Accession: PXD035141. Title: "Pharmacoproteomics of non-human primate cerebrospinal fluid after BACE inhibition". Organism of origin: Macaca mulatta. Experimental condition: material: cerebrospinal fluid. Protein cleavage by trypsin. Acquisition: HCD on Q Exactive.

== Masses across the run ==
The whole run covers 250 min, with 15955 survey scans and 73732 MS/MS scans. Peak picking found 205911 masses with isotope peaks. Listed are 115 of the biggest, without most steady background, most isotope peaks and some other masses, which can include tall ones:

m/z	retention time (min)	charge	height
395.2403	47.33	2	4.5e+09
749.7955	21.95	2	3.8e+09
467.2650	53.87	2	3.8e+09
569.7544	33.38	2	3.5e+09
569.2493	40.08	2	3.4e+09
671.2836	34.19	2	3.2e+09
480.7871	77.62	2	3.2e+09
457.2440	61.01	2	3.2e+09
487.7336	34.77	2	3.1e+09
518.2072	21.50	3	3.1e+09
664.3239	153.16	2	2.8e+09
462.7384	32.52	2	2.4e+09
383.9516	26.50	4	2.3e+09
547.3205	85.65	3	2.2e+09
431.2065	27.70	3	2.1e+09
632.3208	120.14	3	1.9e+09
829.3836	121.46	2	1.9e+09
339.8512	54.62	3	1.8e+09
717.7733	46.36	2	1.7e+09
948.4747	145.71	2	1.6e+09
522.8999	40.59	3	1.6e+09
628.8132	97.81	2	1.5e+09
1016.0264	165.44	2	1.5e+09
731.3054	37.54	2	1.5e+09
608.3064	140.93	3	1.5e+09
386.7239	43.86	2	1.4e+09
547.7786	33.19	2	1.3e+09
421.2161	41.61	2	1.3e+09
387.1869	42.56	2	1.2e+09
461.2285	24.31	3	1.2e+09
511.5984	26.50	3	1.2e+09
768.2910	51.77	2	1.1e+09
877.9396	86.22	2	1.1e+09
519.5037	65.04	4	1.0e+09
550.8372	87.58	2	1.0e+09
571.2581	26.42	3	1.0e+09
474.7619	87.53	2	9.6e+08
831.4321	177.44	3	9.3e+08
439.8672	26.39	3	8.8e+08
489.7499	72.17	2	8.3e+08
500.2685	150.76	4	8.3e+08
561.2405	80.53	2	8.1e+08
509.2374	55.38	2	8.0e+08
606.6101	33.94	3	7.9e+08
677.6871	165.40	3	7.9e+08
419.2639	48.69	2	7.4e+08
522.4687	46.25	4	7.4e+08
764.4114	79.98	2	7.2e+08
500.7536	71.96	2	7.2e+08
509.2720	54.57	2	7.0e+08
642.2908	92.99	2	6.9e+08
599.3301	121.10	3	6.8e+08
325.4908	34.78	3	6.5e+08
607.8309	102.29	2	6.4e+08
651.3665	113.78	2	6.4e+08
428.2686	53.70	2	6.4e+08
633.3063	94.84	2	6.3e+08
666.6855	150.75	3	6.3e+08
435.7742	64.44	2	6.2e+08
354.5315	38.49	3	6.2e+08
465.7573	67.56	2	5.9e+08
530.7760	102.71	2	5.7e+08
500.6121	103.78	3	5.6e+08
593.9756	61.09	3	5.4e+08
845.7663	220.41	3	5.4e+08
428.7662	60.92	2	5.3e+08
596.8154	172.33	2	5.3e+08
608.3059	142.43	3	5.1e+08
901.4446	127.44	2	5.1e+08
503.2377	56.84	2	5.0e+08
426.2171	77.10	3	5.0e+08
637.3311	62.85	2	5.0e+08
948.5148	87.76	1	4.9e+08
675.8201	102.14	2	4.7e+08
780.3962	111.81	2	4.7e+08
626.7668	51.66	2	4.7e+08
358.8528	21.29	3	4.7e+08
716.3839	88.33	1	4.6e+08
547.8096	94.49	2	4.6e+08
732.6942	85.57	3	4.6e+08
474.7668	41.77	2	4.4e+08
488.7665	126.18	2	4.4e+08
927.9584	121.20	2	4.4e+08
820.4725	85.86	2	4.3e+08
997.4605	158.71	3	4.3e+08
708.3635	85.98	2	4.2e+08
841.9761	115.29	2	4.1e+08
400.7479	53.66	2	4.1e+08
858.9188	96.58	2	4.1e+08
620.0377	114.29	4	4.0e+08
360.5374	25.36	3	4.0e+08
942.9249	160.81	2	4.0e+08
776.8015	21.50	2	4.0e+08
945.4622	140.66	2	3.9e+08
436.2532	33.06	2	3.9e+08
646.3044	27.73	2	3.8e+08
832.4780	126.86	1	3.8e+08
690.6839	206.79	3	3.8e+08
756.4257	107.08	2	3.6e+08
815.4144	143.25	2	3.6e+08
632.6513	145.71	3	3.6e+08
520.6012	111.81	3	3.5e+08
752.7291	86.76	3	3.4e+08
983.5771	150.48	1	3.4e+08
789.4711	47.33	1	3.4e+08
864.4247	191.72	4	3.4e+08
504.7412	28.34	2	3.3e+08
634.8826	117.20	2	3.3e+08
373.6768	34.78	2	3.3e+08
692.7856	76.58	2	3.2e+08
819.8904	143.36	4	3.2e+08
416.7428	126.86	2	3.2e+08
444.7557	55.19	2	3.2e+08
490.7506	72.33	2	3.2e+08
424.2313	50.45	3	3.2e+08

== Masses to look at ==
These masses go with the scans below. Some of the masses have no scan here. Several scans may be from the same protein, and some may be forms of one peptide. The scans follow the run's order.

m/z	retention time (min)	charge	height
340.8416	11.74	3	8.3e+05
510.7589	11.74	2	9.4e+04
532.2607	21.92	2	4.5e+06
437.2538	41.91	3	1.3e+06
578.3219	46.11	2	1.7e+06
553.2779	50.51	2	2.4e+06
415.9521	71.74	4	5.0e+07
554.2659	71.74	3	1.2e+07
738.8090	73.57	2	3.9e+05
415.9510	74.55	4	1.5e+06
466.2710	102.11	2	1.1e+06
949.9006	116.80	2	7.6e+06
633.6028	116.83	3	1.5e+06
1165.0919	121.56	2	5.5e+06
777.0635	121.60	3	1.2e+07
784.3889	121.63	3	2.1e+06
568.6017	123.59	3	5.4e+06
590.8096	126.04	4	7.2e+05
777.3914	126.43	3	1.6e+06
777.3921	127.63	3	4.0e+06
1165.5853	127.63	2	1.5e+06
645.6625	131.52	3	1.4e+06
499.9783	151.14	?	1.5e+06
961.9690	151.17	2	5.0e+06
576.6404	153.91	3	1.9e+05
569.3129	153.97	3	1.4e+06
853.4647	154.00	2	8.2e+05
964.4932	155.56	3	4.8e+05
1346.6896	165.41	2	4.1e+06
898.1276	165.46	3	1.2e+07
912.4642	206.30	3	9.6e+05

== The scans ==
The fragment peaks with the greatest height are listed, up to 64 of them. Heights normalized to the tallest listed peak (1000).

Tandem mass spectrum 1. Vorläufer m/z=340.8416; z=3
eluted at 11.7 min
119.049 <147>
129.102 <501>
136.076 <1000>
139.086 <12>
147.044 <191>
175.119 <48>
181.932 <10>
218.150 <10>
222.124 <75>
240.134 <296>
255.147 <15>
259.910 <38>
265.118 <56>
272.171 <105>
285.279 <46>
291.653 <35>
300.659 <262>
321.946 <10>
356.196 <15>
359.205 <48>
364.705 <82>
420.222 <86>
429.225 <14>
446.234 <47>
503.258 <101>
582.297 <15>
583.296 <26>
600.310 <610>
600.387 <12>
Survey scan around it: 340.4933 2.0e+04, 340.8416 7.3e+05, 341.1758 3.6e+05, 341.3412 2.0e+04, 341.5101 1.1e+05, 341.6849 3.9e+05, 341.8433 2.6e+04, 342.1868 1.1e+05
Matched peaks: 175.119 [y1 +R], 272.171 [y2 +P], 359.205 [y3 +S], 446.234 [y4 +S], 503.258 [y5 +G], 600.310 [y6 +P], 300.659 [y6++], 364.705 [y7++ +K], 429.225 [y8++ +E], 255.147 [y2-NH3], 582.297 [y6-H2O], 291.653 [y6-H2O++], 356.196 [y7-NH3++], 420.222 [y8-H2O++], 265.118 [a2], 136.076 [immonium Y]
Best match: YEKPGSSPR - 0.99

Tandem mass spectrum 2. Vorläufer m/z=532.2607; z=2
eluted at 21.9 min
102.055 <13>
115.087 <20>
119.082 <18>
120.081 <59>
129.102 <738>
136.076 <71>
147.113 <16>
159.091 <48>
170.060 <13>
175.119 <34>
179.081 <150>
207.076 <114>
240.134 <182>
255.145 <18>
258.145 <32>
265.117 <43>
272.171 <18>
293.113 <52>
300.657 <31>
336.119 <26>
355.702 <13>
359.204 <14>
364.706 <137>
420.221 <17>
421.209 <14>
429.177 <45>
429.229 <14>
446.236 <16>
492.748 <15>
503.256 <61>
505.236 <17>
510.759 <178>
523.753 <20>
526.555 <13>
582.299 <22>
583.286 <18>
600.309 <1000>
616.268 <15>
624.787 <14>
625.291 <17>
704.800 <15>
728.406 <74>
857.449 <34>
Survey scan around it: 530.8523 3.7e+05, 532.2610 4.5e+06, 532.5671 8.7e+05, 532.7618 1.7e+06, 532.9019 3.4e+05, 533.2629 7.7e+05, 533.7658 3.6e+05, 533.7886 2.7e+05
Against scan 1, this peptide measures about 43.00 Da heavier. Recurring here: that scan's y2, y3, y4, y5, y6, y6++, y7++ and y8++.
Matched peaks: 175.119 [y1 +R], 272.171 [y2 +P], 359.204 [y3 +S], 446.236 [y4 +S], 503.256 [y5 +G], 600.309 [y6 +P], 300.657 [y6++], 728.406 [y7 +K], 364.706 [y7++], 857.449 [y8 +E], 429.229 [y8++], 207.076 [b1 +(+43.01)-Y], 336.119 [b2 +E], 255.145 [y2-NH3], 582.299 [y6-H2O], 583.286 [y6-NH3], 355.702 [y7-H2O++], 420.221 [y8-H2O++], 179.081 [a1], 523.753 [p-NH3++], 240.134 [internal EK-H2O], 258.145 [internal EK], 102.055 [immonium E], 136.076 [immonium Y]
Best match: (+43.01)-YEKPGSSPR - 0.90

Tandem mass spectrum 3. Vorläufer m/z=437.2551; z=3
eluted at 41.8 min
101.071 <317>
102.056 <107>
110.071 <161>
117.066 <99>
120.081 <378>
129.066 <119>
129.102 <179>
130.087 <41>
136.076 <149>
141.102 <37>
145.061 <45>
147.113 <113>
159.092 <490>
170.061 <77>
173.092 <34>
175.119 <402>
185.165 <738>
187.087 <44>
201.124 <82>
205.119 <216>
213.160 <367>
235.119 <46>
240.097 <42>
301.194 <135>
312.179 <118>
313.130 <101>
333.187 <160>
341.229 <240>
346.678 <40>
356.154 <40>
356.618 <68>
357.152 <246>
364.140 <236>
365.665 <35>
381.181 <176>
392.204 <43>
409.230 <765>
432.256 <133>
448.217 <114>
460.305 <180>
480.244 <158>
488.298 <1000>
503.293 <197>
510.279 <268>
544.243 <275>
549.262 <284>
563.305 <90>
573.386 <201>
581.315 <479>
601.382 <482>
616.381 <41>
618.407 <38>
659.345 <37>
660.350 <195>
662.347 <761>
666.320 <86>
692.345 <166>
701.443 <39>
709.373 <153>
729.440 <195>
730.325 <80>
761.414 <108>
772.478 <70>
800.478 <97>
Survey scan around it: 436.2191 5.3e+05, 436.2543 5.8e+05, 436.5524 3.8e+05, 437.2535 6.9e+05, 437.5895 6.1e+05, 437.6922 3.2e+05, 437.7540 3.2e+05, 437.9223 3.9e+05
Matched peaks: 175.119 [y1 +R], 312.179 [y2 +H], 409.230 [y3 +P], 205.119 [y3++], 510.279 [y4 +T], 581.315 [y5 +A], 709.373 [y6 +Q], 341.229 [b3 +RAL], 488.298 [b4 +F], 601.382 [b5 +L], 301.194 [b5++], 729.440 [b6 +Q], 800.478 [b7 +A], 392.204 [y3-NH3], 563.305 [y5-H2O], 692.345 [y6-NH3], 346.678 [y6-NH3++], 460.305 [a4], 573.386 [a5], 701.443 [a6], 772.478 [a7], 173.092 [internal AT], 235.119 [internal PH], 101.071 [immonium Q], 110.071 [immonium H], 120.081 [immonium F]
Best match: RALFLQATPHR - 0.99

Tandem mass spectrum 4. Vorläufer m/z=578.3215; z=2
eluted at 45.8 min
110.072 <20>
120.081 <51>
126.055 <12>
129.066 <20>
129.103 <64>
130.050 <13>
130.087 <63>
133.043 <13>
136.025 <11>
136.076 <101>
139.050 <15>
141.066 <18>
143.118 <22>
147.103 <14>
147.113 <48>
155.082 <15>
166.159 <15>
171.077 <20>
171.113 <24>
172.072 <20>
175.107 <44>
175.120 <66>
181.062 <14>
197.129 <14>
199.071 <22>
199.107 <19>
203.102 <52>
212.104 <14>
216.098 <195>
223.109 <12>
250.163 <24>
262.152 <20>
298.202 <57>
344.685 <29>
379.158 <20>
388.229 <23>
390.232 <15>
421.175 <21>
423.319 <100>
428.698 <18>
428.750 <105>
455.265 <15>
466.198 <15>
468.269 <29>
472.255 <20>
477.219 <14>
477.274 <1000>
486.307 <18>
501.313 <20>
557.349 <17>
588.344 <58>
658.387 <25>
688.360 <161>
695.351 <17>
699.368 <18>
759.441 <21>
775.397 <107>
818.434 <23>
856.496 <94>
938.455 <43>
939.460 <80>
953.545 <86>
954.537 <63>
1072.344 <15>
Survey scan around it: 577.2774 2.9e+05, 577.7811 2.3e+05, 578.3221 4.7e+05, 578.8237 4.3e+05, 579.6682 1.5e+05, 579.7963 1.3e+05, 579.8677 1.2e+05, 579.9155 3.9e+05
Matched peaks: 175.120 [y1 +R], 486.307 [y4 +TPI], 557.349 [y5 +A], 658.387 [y6 +T], 759.441 [y7 +T], 856.496 [y8 +P], 428.750 [y8++], 953.545 [y9 +P], 477.274 [y9++], 203.102 [b2 +TT], 468.269 [y9-H2O++], 175.107 [a2], 171.113 [internal TP-CO], 199.107 [internal TP]
Best match: TTPPTTATPIR - 0.99

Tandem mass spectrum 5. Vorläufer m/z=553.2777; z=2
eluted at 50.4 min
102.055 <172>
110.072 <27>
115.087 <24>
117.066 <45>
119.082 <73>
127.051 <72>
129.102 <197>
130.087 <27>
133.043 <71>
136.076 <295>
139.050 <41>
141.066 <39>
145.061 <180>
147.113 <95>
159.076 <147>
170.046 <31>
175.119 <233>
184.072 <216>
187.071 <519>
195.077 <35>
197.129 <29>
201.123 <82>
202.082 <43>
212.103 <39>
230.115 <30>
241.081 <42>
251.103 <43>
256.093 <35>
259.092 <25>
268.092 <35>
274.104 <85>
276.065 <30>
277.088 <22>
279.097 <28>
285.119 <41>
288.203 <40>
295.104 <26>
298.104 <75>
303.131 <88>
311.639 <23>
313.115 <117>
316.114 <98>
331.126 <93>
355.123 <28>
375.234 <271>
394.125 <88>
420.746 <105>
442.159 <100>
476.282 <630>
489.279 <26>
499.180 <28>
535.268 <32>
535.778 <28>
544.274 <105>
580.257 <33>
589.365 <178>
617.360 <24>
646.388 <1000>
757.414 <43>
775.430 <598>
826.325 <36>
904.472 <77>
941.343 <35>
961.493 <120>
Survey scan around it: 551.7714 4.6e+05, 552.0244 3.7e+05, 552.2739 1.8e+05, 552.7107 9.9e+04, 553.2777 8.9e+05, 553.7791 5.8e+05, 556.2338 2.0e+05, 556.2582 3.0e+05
Matched peaks: 175.119 [y1 +R], 288.203 [y2 +I], 375.234 [y3 +S], 476.282 [y4 +T], 589.365 [y5 +L], 646.388 [y6 +G], 775.430 [y7 +E], 904.472 [y8 +E], 961.493 [y9 +G], 145.061 [b2 +GS], 202.082 [b3 +G], 331.126 [b4 +E], 757.414 [y7-H2O], 127.051 [b2-H2O], 184.072 [b3-H2O], 313.115 [b4-H2O], 442.159 [b5-H2O], 499.180 [b6-H2O], 117.066 [a2], 303.131 [a4], 544.274 [p-H2O++], 159.076 [internal GE-CO], 187.071 [internal GE], 201.123 [internal SI], 241.081 [internal EE-H2O], 256.093 [internal SGE-H2O], 259.092 [internal EE], 274.104 [internal SGE], 298.104 [internal GEE-H2O], 316.114 [internal GEE], 102.055 [immonium E]
Best match: GSGEEGLTSIR - 0.99

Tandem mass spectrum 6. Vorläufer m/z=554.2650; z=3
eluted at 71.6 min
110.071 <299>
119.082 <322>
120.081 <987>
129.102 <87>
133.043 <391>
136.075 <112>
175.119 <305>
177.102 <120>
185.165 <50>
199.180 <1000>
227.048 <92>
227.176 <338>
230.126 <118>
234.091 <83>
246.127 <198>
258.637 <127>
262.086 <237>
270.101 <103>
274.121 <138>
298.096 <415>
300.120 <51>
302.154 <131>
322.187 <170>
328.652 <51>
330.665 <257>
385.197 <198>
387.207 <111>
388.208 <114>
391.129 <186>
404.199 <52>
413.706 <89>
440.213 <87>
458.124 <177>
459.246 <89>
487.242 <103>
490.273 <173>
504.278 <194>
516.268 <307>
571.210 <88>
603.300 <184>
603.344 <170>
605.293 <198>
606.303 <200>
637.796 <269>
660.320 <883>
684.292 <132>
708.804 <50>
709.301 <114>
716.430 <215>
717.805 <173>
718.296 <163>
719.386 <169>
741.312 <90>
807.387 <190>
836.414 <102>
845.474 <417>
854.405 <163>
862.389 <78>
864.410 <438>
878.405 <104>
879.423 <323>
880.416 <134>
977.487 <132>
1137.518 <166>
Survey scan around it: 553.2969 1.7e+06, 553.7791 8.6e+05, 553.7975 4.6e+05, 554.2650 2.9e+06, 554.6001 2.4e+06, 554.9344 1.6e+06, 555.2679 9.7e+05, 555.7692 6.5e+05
Matched peaks: 175.119 [y1 +R], 322.187 [y2 +F], 459.246 [y3 +H], 230.126 [y3++], 516.268 [y4 +G], 258.637 [y4++], 603.300 [y5 +S], 302.154 [y5++], 660.320 [y6 +G], 330.665 [y6++], 807.387 [y7 +F], 404.199 [y7++], 864.410 [y8 +G], 977.487 [y9 +L], 1137.518 [y10 +C(+57.02)], 637.796 [y11++ +H], 717.805 [y12++ +C(+57.02)], 227.176 [b2 +LL], 387.207 [b3 +C(+57.02)], 684.292 [b5 +HC(+57.02)], 854.405 [b7 +LG], 708.804 [y12-H2O++], 709.301 [y12-NH3++], 199.180 [a2], 246.127 [internal LC(+57.02)-CO], 270.101 [internal C(+57.02)H-CO], 274.121 [internal LC(+57.02)], 298.096 [internal C(+57.02)H], 571.210 [internal LC(+57.02)HC(+57.02)], 110.071 [immonium H], 120.081 [immonium F], 133.043 [immonium C(cam)]
Best match: LLC(+57.02)HC(+57.02)LGFGSGHFR - 0.99

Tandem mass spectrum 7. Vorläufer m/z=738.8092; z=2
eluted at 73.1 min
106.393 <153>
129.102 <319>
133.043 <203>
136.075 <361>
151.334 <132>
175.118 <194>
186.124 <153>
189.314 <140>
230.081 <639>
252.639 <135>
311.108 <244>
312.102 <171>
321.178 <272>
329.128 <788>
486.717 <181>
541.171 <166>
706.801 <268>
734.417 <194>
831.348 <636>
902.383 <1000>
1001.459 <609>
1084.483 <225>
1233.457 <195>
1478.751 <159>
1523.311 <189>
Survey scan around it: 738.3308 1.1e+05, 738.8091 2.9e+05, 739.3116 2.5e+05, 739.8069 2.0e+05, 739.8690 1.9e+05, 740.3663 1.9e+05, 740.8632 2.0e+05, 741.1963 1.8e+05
Matched peaks: 175.118 [y1 +R], 831.348 [y6], 902.383 [y7 +A], 1001.459 [y8 +V], 329.128 [b3 +C(+57.02)PA], 1084.483 [y9-CH4SO], 133.043 [a1], 136.075 [immonium Y]
Best match: C(+57.02)PAM(+15.99)VAYC(+57.02)MTTR - 0.90

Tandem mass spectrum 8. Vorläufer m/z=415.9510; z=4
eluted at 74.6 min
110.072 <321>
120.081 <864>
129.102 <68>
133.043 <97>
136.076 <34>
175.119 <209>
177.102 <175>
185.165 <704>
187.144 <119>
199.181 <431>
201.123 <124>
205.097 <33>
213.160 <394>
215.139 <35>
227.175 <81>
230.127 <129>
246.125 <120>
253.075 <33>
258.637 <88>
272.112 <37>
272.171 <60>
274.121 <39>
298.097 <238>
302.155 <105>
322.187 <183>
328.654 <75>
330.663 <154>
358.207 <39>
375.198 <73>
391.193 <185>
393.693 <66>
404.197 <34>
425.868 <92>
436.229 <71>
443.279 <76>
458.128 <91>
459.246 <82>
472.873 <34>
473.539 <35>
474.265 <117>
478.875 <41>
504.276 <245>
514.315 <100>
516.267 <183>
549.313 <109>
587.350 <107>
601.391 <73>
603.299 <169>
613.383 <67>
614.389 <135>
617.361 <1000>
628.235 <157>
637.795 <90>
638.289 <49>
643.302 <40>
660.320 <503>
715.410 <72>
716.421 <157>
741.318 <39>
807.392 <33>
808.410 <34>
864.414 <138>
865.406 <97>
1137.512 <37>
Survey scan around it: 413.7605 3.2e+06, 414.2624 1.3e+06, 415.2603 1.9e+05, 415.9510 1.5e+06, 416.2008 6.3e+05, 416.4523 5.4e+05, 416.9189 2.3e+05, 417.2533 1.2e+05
The same neutral mass as scan 6, at another charge, but 3 min later. The peaks in common include that scan's y5, y5++, y6, y6++, y7, y7++, y8 and y11++.
Matched peaks: 175.119 [y1 +R], 322.187 [y2 +F], 459.246 [y3 +H], 230.127 [y3++], 516.267 [y4 +G], 258.637 [y4++], 603.299 [y5 +S], 302.155 [y5++], 660.320 [y6 +G], 330.663 [y6++], 807.392 [y7 +F], 404.197 [y7++], 864.414 [y8 +G], 637.795 [y11++ +HC(+57.02)L], 478.875 [y12+++ +C(+57.02)], 227.175 [b2 +LL], 199.181 [a2], 177.102 [internal GF-CO], 205.097 [internal GF], 246.125 [internal LC(+57.02)-CO], 274.121 [internal LC(+57.02)], 298.097 [internal C(+57.02)H], 458.128 [internal C(+57.02)HC(+57.02)], 110.072 [immonium H], 120.081 [immonium F], 133.043 [immonium C(cam)]
Best match: LLC(+57.02)HC(+57.02)LGFGSGHFR - 0.99

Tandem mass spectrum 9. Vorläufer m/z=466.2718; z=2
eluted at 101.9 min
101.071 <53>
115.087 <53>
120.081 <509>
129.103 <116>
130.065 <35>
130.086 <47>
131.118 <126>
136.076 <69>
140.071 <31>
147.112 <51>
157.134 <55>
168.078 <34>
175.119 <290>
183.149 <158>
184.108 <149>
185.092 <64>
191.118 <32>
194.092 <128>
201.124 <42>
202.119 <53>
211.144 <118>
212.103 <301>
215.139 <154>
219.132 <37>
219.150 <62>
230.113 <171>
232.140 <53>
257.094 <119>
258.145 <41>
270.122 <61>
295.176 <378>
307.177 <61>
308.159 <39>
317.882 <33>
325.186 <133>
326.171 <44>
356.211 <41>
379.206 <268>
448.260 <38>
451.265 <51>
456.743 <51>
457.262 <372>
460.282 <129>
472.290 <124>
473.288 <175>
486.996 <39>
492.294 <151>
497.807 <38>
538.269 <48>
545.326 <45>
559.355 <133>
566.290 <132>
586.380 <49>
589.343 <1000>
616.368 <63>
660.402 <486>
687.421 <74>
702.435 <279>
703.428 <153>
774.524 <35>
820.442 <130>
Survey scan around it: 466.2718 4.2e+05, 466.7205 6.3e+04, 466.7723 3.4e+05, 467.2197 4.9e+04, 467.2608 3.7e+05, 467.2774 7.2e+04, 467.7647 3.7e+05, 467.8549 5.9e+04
Matched peaks: 175.119 [y1 +R], 232.140 [y2 +G], 379.206 [y3 +F], 492.294 [y4 +L], 589.343 [y5 +P], 295.176 [y5++], 702.435 [y6 +L], 230.113 [b2 +QT], 212.103 [b2-H2O], 325.186 [b3-H2O], 326.171 [b3-NH3], 101.071 [a1], 202.119 [a2], 457.262 [p-H2O++], 183.149 [internal LP-CO], 211.144 [internal LP], 215.139 [internal TL], 120.081 [immonium F]
Best match: QTLPLFGR - 0.99

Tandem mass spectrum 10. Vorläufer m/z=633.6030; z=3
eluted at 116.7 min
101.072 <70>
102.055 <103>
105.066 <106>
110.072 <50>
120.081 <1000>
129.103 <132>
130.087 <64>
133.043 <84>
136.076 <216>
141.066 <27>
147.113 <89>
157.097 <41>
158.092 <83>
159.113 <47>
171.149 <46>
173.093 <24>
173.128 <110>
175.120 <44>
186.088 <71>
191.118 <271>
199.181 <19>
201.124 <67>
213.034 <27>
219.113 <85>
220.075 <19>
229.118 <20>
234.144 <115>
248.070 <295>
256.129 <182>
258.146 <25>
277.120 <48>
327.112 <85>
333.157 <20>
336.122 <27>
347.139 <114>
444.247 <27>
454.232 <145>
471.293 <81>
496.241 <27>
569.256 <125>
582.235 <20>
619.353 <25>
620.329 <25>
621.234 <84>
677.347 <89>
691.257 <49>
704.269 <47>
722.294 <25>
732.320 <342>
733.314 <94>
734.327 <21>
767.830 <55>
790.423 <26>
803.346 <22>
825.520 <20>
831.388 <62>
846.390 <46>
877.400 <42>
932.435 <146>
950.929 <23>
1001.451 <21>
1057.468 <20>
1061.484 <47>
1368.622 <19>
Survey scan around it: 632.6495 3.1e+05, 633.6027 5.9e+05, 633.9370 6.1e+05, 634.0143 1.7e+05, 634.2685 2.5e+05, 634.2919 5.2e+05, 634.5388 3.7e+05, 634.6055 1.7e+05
Matched peaks: 147.113 [y1 +K], 234.144 [y2 +S], 454.232 [y4 +GY], 569.256 [y5 +D], 732.320 [y6 +Y], 831.388 [y7 +V], 932.435 [y8 +T], 1061.484 [y9 +E], 248.070 [b2 +SC(+57.02)], 347.139 [b3 +V], 691.257 [b6 +PSC(+57.02)], 129.103 [y1-H2O], 130.087 [y1-NH3], 767.830 [y13-H2O++], 220.075 [a2], 173.128 [internal TV-CO], 201.124 [internal TV], 277.120 [internal FE], 336.122 [internal YDG], 621.234 [internal PSC(+57.02)FE], 102.055 [immonium E], 120.081 [immonium F], 133.043 [immonium C(cam)], 136.076 [immonium Y]
Best match: SC(+57.02)VPSC(+57.02)FETVYDGYSK - 0.99

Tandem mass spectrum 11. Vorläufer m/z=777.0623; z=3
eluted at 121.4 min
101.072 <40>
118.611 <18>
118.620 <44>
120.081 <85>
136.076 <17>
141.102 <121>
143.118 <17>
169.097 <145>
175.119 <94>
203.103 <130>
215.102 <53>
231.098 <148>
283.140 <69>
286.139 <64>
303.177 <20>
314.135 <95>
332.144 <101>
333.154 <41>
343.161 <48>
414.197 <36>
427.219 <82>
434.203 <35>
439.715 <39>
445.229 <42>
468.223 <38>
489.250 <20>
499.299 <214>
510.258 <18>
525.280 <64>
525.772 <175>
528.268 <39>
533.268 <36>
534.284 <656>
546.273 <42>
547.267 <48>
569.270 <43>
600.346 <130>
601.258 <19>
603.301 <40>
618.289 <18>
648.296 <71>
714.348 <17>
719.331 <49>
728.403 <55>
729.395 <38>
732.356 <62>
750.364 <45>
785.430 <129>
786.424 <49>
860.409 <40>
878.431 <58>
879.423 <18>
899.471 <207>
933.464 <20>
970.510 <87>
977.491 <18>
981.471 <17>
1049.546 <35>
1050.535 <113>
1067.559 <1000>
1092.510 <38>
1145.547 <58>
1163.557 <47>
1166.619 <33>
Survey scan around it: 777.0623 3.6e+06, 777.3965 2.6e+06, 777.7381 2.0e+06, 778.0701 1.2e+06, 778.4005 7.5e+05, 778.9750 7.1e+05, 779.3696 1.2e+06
Matched peaks: 175.119 [y1 +R], 303.177 [y2 +Q], 499.299 [y4 +PV], 600.346 [y5 +T], 728.403 [y6 +Q], 785.430 [y7 +G], 899.471 [y8 +N], 970.510 [y9 +A], 1067.559 [y10 +P], 534.284 [y10++], 1166.619 [y11 +V], 231.098 [b2 +TE], 332.144 [b3 +T], 445.229 [b4 +I], 546.273 [b5 +T], 603.301 [b6 +G], 750.364 [b7 +F], 878.431 [b8 +Q], 977.491 [b9 +V], 1092.510 [b10 +D], 1163.557 [b11 +A], 1049.546 [y10-H2O], 1050.535 [y10-NH3], 525.280 [y10-H2O++], 525.772 [y10-NH3++], 314.135 [b3-H2O], 427.219 [b4-H2O], 528.268 [b5-H2O], 732.356 [b7-H2O], 860.409 [b8-H2O], 1145.547 [b11-H2O], 203.103 [a2], 141.102 [internal PA-CO], 169.097 [internal PA], 215.102 [internal VD], 283.140 [internal PAN], 286.139 [internal VDA], 333.154 [internal GFQ], 343.161 [internal QVD], 414.197 [internal QVDA], 434.203 [internal TGFQ], 468.223 [internal PANGQ], 569.270 [internal PANGQT], 101.072 [immonium Q], 120.081 [immonium F]
Best match: TETITGFQVDAVPANGQTPVQR - 0.99

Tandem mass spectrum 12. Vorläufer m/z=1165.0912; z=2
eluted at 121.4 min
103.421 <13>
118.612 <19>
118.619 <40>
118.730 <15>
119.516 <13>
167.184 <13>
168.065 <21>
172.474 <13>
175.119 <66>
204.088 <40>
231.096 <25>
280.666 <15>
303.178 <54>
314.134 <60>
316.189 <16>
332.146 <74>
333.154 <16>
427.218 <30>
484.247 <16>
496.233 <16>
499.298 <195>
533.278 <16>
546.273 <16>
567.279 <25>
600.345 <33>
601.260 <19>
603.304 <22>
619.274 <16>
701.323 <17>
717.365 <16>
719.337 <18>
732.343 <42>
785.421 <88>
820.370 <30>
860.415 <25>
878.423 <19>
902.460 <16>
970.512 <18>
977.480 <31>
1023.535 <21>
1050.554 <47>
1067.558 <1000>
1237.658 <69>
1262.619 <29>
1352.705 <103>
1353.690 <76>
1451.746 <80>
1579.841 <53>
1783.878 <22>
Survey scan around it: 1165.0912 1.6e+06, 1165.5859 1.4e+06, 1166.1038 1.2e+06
Same neutral mass as scan 11, in a different charge state and at about the same time. Shared peaks include that scan's b9, y1, y2, y4, y5, y7, y9 and y10.
Matched peaks: 175.119 [y1 +R], 303.178 [y2 +Q], 499.298 [y4 +PV], 600.345 [y5 +T], 785.421 [y7 +GQ], 970.512 [y9 +AN], 1067.558 [y10 +P], 1237.658 [y12 +AV], 1352.705 [y13 +D], 1451.746 [y14 +V], 1579.841 [y15 +Q], 1783.878 [y17 +GF], 231.096 [b2 +TE], 332.146 [b3 +T], 546.273 [b5 +IT], 603.304 [b6 +G], 878.423 [b8 +FQ], 977.480 [b9 +V], 1262.619 [b12 +DAV], 1050.554 [y10-NH3], 717.365 [y14-H2O++], 314.134 [b3-H2O], 427.218 [b4-H2O], 732.343 [b7-H2O], 860.415 [b8-H2O], 316.189 [internal TIT], 333.154 [internal GFQ]
Best match: TETITGFQVDAVPANGQTPVQR - 0.99

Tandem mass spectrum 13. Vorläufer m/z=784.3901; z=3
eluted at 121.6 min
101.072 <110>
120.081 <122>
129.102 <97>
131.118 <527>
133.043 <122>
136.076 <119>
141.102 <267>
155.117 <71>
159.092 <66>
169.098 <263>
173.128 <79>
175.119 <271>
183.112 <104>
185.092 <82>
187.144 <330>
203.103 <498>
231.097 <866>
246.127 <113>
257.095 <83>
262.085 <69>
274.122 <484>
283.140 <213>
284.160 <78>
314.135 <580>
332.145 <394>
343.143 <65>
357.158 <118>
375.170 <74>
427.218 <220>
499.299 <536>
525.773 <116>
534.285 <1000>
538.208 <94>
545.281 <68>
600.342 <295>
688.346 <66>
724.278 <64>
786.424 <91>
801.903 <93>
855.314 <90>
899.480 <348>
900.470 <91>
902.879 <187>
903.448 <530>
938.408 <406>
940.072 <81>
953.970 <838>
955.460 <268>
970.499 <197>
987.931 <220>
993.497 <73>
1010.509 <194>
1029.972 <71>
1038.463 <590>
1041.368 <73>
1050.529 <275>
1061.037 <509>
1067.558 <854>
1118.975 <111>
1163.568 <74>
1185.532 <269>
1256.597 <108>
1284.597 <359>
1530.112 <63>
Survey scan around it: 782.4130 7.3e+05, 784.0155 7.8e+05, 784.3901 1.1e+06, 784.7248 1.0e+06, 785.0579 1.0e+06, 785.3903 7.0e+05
Against scan 12, the neutral mass is about 21.98 Da heavier. Recurring here: that scan's b2, b3, y1, y4, y5, y9 and y10. Shifted by that mass: that scan's b12 to 1284.597.
Matched peaks: 175.119 [y1 +R], 499.299 [y4 +PVQ], 600.342 [y5 +T], 899.480 [y8 +NGQ], 970.499 [y9 +A], 1067.558 [y10 +P], 534.285 [y10++], 903.448 [y17++], 953.970 [y18++ +T], 1010.509 [y19++ +I], 1061.037 [y20++ +T], 231.097 [b2 +TE], 332.145 [b3 +T], 1185.532 [b11], 1284.597 [b12 +V], 1050.529 [y10-NH3], 525.773 [y10-NH3++], 314.135 [b3-H2O], 427.218 [b4-H2O], 203.103 [a2], 141.102 [internal PA-CO], 169.098 [internal PA], 283.140 [internal PAN], 101.072 [immonium Q], 120.081 [immonium F]
Best match: TETITGFQVDAVPANGQTPVQR + a sodium ion in place of a proton (+21.982 Da) (site open) - 0.90

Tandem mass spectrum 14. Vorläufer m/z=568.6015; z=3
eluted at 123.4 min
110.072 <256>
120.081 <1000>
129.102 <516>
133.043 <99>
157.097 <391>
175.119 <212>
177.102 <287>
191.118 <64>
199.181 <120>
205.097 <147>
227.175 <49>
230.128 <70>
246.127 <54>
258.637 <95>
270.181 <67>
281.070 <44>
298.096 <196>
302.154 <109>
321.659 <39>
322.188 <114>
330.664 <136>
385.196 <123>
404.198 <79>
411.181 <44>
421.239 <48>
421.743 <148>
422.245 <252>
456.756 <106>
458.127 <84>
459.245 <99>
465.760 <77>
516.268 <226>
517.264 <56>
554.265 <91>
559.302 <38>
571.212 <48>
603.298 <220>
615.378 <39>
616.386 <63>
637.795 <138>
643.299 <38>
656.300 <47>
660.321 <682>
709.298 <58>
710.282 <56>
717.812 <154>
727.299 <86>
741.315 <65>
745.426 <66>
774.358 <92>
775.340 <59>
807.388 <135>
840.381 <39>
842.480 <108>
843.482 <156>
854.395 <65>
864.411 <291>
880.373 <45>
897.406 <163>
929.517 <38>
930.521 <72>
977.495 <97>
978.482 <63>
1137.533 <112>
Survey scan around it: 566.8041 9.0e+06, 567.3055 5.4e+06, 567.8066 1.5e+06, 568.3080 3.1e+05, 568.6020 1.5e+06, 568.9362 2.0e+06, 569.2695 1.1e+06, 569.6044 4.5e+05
Relative to scan 8, this peptide measures about 43.01 Da heavier. Shared peaks include that scan's y5, y5++, y6, y6++, y7, y7++, y8 and y11++. Shifted by that mass: scan 8's b2 to 270.181.
Matched peaks: 175.119 [y1 +R], 322.188 [y2 +F], 459.245 [y3 +H], 230.128 [y3++], 516.268 [y4 +G], 258.637 [y4++], 603.298 [y5 +S], 302.154 [y5++], 660.321 [y6 +G], 330.664 [y6++], 807.388 [y7 +F], 404.198 [y7++], 864.411 [y8 +G], 977.495 [y9 +L], 1137.533 [y10 +C(+57.02)], 637.795 [y11++ +H], 717.812 [y12++ +C(+57.02)], 774.358 [y13++ +L], 157.097 [b1 +(+43.01)-L], 270.181 [b2 +L], 727.299 [b5 +C(+57.02)HC(+57.02)], 840.381 [b6 +L], 897.406 [b7 +G], 643.299 [y6-NH3], 321.659 [y6-H2O++], 129.102 [a1], 177.102 [internal GF-CO], 205.097 [internal GF], 298.096 [internal C(+57.02)H], 411.181 [internal LC(+57.02)H], 458.127 [internal C(+57.02)HC(+57.02)], 571.212 [internal LC(+57.02)HC(+57.02)], 110.072 [immonium H], 120.081 [immonium F], 133.043 [immonium C(cam)]
Best match: (+43.01)-LLC(+57.02)HC(+57.02)LGFGSGHFR - 0.90

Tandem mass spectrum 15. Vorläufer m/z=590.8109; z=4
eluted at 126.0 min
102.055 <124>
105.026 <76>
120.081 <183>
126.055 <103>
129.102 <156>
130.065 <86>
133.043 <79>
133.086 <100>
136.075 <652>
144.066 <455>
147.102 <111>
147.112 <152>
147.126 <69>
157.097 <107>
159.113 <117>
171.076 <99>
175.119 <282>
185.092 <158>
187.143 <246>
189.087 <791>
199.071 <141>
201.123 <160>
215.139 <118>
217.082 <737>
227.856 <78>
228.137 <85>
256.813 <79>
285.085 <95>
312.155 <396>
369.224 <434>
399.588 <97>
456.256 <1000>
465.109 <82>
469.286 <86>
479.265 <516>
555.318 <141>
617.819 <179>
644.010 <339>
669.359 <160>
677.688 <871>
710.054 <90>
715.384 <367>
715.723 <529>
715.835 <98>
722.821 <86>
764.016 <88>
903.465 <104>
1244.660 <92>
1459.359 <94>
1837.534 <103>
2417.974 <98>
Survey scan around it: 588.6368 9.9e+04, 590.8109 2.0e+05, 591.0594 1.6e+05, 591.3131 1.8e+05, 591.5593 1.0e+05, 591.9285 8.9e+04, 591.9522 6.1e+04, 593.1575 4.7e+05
Matched peaks: 175.119 [y1 +R], 369.224 [y3 +PP], 456.256 [y4 +S], 555.318 [y5 +V], 669.359 [y6 +N], 617.819 [y11++], 644.010 [y18+++], 677.688 [y19+++ +T], 715.384 [y20+++ +L], 217.082 [b2 +DT], 903.465 [b17++], 199.071 [b2-H2O], 312.155 [b3-H2O], 189.087 [a2], 129.102 [internal GV-CO], 157.097 [internal GV], 185.092 [internal SP], 187.143 [internal TL-CO], 201.123 [internal VT], 215.139 [internal TL], 715.723 [y20+++ M+1]
Best match: DTLTSRPAQGVVTTLENVSPPR with a sodium ion in place of a proton (+21.982 Da) (unlocalised) - 0.40

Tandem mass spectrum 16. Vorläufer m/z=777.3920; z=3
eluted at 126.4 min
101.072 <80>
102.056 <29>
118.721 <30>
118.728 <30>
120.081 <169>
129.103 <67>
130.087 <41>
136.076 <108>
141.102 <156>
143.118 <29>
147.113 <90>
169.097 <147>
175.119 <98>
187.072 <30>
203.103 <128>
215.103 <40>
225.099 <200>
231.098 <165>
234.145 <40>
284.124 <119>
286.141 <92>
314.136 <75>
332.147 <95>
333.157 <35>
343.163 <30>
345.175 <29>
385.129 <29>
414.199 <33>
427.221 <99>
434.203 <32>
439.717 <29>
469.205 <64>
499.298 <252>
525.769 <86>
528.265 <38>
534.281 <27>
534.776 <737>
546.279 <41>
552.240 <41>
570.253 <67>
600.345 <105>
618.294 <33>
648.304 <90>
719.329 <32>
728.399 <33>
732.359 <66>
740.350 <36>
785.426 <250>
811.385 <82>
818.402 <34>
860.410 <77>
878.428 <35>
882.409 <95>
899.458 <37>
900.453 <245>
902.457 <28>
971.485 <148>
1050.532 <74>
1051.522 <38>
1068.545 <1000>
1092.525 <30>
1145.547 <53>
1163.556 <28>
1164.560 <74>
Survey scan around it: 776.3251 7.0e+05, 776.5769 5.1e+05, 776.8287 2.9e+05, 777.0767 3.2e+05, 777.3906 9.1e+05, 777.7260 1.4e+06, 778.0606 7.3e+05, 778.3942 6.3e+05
Relative to scan 12, the neutral mass is about 0.99 Da heavier. Shared peaks include that scan's b2, b3, b5, b8, y1, y4, y5 and y7. Shifted by that mass: that scan's y9 to 971.485, y10 to 1068.545.
Matched peaks: 175.119 [y1 +R], 499.298 [y4 +PVQ], 600.345 [y5 +T], 728.399 [y6 +Q], 785.426 [y7 +G], 900.453 [y8 +N(+0.98)], 971.485 [y9 +A], 1068.545 [y10 +P], 534.776 [y10++], 1050.532 [y20++], 231.098 [b2 +TE], 332.147 [b3 +T], 546.279 [b5 +IT], 878.428 [b8 +GFQ], 1092.525 [b10 +VD], 1163.556 [b11 +A], 1051.522 [y10-NH3], 525.769 [y10-H2O++], 314.136 [b3-H2O], 427.221 [b4-H2O], 528.265 [b5-H2O], 732.359 [b7-H2O], 860.410 [b8-H2O], 1145.547 [b11-H2O], 203.103 [a2], 141.102 [internal PA-CO], 169.097 [internal PA], 187.072 [internal DA], 215.103 [internal VD], 284.124 [internal PAN(+0.98)], 286.141 [internal VDA], 333.157 [internal GFQ], 343.163 [internal QVD], 414.199 [internal QVDA], 434.203 [internal TGFQ], 469.205 [internal PAN(+0.98)GQ], 570.253 [internal PAN(+0.98)GQT], 101.072 [immonium Q], 102.056 [immonium E], 120.081 [immonium F]
Best match: TETITGFQVDAVPAN(+0.98)GQTPVQR - 0.99

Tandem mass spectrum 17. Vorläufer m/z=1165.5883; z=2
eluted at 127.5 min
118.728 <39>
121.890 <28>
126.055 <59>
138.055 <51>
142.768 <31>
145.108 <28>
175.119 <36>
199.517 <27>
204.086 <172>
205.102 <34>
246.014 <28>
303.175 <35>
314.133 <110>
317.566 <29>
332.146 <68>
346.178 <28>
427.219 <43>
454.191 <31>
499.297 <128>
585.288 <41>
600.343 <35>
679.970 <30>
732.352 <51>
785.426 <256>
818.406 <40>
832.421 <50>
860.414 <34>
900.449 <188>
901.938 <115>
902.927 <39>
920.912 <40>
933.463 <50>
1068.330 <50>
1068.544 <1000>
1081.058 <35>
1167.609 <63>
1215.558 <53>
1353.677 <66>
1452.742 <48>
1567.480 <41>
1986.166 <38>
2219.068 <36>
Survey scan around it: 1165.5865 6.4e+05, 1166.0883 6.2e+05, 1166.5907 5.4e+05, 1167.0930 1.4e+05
Same neutral mass as scan 16, at another charge. The peaks in common include that scan's b3, y1, y4, y5, y7, y8 and y10.
Matched peaks: 175.119 [y1 +R], 303.175 [y2 +Q], 499.297 [y4 +PV], 600.343 [y5 +T], 785.426 [y7 +GQ], 900.449 [y8 +N(+0.98)], 1068.544 [y10 +PA], 1167.609 [y11 +V], 1353.677 [y13 +DA], 1452.742 [y14 +V], 332.146 [b3 +TET], 314.133 [b3-H2O], 427.219 [b4-H2O], 585.288 [b6-H2O], 732.352 [b7-H2O], 860.414 [b8-H2O]
Best match: TETITGFQVDAVPAN(+0.98)GQTPVQR - 0.99

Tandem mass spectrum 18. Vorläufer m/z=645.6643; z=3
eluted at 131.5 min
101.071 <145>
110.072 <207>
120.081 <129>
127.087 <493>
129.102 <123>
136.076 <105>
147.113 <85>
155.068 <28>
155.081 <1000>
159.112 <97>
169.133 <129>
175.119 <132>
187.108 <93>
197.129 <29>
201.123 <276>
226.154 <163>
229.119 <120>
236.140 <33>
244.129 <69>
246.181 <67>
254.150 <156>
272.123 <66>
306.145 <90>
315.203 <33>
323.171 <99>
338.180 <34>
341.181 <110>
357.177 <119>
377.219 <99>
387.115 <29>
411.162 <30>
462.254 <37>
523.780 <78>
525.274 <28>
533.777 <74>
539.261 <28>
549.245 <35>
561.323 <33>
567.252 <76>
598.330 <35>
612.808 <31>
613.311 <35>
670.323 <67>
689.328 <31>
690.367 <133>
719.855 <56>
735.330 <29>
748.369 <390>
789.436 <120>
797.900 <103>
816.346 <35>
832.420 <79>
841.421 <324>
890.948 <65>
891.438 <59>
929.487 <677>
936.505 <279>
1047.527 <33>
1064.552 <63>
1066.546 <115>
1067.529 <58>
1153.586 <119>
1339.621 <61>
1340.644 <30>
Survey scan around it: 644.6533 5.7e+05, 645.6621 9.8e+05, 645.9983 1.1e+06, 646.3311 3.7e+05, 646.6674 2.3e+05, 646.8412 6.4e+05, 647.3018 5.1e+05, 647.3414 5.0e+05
Matched peaks: 175.119 [y1 +R], 338.180 [y2 +Y], 598.330 [y4 +FL], 832.420 [y6 +SF], 929.487 [y7 +P], 1066.546 [y8 +H], 533.777 [y8++], 1153.586 [y9 +S], 612.808 [y10++ +A], 1339.621 [y11 +D], 670.323 [y11++], 719.855 [y12++ +V], 748.369 [y13++ +G], 797.900 [y14++ +V], 841.421 [y15++ +S], 890.948 [y16++ +V], 155.081 [b2 +GP], 254.150 [b3 +V], 341.181 [b4 +S], 236.140 [b3-H2O], 323.171 [b4-H2O], 127.087 [a2], 226.154 [a3], 159.112 [internal VS-CO], 169.133 [internal PV-CO], 187.108 [internal VS], 197.129 [internal PV], 244.129 [internal SVG], 272.123 [internal GVD], 411.162 [internal DASH], 110.072 [immonium H], 120.081 [immonium F], 136.076 [immonium Y], 613.311 [y10++ M+1]
Best match: GPVSVGVDASHPSFFLYR - 0.99

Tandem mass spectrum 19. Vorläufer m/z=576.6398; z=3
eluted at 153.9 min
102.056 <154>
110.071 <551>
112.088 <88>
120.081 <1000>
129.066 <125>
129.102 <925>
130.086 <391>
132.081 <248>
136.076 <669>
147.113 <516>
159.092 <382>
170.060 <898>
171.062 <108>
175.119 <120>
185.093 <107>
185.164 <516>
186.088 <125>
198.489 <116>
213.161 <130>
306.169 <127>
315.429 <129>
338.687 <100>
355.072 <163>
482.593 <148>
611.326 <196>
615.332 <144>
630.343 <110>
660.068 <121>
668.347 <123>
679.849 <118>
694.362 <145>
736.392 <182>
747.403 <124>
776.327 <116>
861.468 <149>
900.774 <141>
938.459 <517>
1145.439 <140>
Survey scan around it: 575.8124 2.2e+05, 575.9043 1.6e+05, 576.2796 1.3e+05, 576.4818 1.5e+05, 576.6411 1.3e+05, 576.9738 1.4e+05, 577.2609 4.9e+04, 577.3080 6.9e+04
Matched peaks: 175.119 [y1 +R], 611.326 [y7], 306.169 [y7++], 668.347 [y8 +G], 615.332 [y13++], 679.849 [y14++ +E], 736.392 [y15++ +L], 129.066 [b2 +AG], 186.088 [b3 +G], 102.056 [immonium E], 112.088 [immonium R-NH3]
Best match: AGGALELLLAEGPGPAGGR plus a sodium ion in place of a proton (+21.982 Da), site not determined - 0.40

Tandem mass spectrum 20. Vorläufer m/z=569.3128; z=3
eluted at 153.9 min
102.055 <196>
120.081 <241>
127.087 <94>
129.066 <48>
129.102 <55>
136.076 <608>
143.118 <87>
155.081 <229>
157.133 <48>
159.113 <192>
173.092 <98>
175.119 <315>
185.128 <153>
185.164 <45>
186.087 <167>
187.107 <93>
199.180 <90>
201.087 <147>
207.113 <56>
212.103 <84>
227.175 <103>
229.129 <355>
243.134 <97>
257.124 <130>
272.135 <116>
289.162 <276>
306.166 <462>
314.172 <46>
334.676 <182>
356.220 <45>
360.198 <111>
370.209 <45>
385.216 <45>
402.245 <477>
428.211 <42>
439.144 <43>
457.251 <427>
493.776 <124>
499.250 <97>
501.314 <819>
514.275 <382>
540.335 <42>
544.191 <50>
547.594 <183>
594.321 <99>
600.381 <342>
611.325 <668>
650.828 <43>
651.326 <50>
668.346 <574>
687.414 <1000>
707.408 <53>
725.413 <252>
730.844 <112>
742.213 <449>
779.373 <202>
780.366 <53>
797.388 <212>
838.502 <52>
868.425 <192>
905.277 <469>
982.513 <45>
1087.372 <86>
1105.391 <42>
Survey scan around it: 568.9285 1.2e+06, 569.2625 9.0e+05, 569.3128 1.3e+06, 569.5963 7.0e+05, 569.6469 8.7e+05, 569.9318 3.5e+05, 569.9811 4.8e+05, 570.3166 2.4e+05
Matched peaks: 175.119 [y1 +R], 289.162 [y3 +GG], 360.198 [y4 +A], 457.251 [y5 +P], 229.129 [y5++], 514.275 [y6 +G], 611.325 [y7 +P], 306.166 [y7++], 668.346 [y8 +G], 334.676 [y8++], 797.388 [y9 +E], 868.425 [y10 +A], 129.066 [b2 +AG], 186.087 [b3 +G], 257.124 [b4 +A], 370.209 [b5 +L], 499.250 [b6 +E], 725.413 [b8 +LL], 838.502 [b9 +L], 272.135 [y3-NH3], 651.326 [y8-NH3], 779.373 [y9-H2O], 780.366 [y9-NH3], 594.321 [b7-H2O], 707.408 [b8-H2O], 127.087 [internal GP-CO], 155.081 [internal GP], 157.133 [internal AL-CO], 173.092 [internal AE-CO], 185.128 [internal AL], 199.180 [internal LL-CO], 201.087 [internal AE], 212.103 [internal GPG], 227.175 [internal LL], 243.134 [internal LE], 314.172 [internal ALE], 356.220 [internal LEL], 102.055 [immonium E]
Best match: AGGALELLLAEGPGPAGGR - 0.99

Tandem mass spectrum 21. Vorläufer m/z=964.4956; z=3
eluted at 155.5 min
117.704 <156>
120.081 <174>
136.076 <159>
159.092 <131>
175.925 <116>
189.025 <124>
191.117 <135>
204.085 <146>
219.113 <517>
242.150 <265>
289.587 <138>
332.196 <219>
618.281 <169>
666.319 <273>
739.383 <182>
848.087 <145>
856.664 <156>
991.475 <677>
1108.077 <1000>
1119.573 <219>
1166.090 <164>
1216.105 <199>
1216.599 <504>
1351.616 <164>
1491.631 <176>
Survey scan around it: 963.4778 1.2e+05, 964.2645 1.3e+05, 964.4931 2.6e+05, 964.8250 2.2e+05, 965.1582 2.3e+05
Matched peaks: no ion series assigned
Best match: no reliable match

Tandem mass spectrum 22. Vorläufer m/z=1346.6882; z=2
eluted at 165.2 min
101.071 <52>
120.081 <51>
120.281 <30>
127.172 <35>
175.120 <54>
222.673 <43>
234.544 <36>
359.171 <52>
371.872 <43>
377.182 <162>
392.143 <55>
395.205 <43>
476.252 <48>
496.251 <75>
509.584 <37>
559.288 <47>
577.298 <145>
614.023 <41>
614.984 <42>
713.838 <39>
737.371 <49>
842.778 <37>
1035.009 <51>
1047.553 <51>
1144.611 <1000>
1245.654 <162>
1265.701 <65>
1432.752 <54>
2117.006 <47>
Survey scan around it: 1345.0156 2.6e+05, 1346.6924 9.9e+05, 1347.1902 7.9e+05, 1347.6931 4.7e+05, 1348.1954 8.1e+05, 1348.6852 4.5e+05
Matched peaks: 175.120 [y1 +R], 395.205 [y3 +GY], 496.251 [y4 +T], 1047.553 [y9], 1144.611 [y10 +P], 1245.654 [y11 +T], 377.182 [b3 +FTQ], 476.252 [b4 +V], 577.298 [b5 +T], 359.171 [b3-H2O], 559.288 [b5-H2O], 101.071 [immonium Q], 120.081 [immonium F]
Best match: FTQVTPTSLSAQWTPPNVQLTGYR - 0.90

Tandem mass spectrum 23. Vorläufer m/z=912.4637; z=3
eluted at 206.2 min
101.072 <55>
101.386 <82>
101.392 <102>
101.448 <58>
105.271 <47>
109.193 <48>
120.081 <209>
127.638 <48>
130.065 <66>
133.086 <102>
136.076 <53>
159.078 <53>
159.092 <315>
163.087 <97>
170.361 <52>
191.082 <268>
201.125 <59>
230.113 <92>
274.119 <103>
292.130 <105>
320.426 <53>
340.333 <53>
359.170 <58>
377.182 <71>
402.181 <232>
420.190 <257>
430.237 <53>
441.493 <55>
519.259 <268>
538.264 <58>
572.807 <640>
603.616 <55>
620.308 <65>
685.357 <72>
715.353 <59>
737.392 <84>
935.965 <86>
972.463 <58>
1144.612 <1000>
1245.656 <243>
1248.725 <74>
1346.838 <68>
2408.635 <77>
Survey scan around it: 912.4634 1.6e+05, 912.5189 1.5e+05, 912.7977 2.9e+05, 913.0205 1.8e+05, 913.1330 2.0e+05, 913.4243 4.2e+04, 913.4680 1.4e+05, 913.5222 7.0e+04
Matched peaks: 737.392 [y6], 1144.612 [y10], 572.807 [y10++], 1245.656 [y11 +T], 191.082 [b1 +(+43.01)-F], 292.130 [b2 +T], 420.190 [b3 +Q], 519.259 [b4 +V], 620.308 [b5 +T], 274.119 [b2-H2O], 402.181 [b3-H2O], 163.087 [a1], 159.078 [internal SA], 201.125 [internal VT], 230.113 [internal TQ], 101.072 [immonium Q], 120.081 [immonium F], 136.076 [immonium Y], 159.092 [immonium W]
Best match: (+43.01)-FTQVTPTSLSAQWTPPNVQLTGYR - 0.40

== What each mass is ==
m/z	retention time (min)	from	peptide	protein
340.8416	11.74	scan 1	YEKPGSSPR	FN1
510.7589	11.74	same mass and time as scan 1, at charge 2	YEKPGSSPR	FN1
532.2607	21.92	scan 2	(+43.01)-YEKPGSSPR	FN1
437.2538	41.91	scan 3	RALFLQATPHR	METRN
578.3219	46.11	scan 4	TTPPTTATPIR	FN1
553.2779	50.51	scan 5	GSGEEGLTSIR	METRN
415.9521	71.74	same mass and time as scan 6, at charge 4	LLC(+57.02)HC(+57.02)LGFGSGHFR	FN1
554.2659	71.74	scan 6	LLC(+57.02)HC(+57.02)LGFGSGHFR	FN1
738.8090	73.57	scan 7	C(+57.02)PAM(+15.99)VAYC(+57.02)MTTR	LYNX1
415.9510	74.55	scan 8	LLC(+57.02)HC(+57.02)LGFGSGHFR	FN1
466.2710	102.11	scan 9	QTLPLFGR	METRN
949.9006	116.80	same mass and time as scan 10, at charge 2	SC(+57.02)VPSC(+57.02)FETVYDGYSK	LYNX1
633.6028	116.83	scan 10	SC(+57.02)VPSC(+57.02)FETVYDGYSK	LYNX1
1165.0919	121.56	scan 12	TETITGFQVDAVPANGQTPVQR	FN1
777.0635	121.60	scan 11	TETITGFQVDAVPANGQTPVQR	FN1
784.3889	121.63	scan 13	TETITGFQVDAVPANGQTPVQR, carrying a sodium ion in place of a proton (+21.982 Da) at an undetermined site	FN1
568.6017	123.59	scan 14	(+43.01)-LLC(+57.02)HC(+57.02)LGFGSGHFR	FN1
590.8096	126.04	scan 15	DTLTSRPAQGVVTTLENVSPPR with a sodium ion in place of a proton (+21.982 Da); the site is not settled (only a guess)	FN1, if the peptide is right
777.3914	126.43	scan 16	TETITGFQVDAVPAN(+0.98)GQTPVQR	FN1
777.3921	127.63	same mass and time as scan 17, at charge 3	TETITGFQVDAVPAN(+0.98)GQTPVQR	FN1
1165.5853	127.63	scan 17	TETITGFQVDAVPAN(+0.98)GQTPVQR	FN1
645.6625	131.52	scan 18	GPVSVGVDASHPSFFLYR	CTSS
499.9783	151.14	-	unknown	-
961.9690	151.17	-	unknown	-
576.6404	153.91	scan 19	AGGALELLLAEGPGPAGGR, carrying a sodium ion in place of a proton (+21.982 Da) at an undetermined site (only a guess)	METRN, if the peptide is right
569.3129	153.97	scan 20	AGGALELLLAEGPGPAGGR	METRN
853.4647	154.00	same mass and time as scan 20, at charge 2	AGGALELLLAEGPGPAGGR	METRN
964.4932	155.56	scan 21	unknown	-
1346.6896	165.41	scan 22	FTQVTPTSLSAQWTPPNVQLTGYR	FN1
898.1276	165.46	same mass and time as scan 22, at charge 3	FTQVTPTSLSAQWTPPNVQLTGYR	FN1
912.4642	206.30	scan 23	(+43.01)-FTQVTPTSLSAQWTPPNVQLTGYR (only a guess)	FN1, if the peptide is right

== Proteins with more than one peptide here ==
- Scans 1, 2, 4, 6, 8, 11, 12, 13, 14, 16, 17 and 22: 5 peptides of Fibronectin (FN1, G7N8U7). These scans cover residues 1821-1844, 1929-1950, 2028-2036, 2151-2161 and 2322-2335 of its 2477 residues. Scans 15 and 23 may belong here too.
- Scans 3, 5, 9 and 20: 4 peptides of Meteorin, glial cell differentiation regulator (METRN, A0A5F8ADB0). These scans cover residues 148-166, 176-186, 267-274 and 276-286 of its 342 residues. Scan 19 may belong here too.
- Scans 7 and 10: 2 peptides of Ly-6/neurotoxin-like protein 1 (LYNX1, P0DP62). These scans cover residues 41-52 and 65-80 of its 118 residues.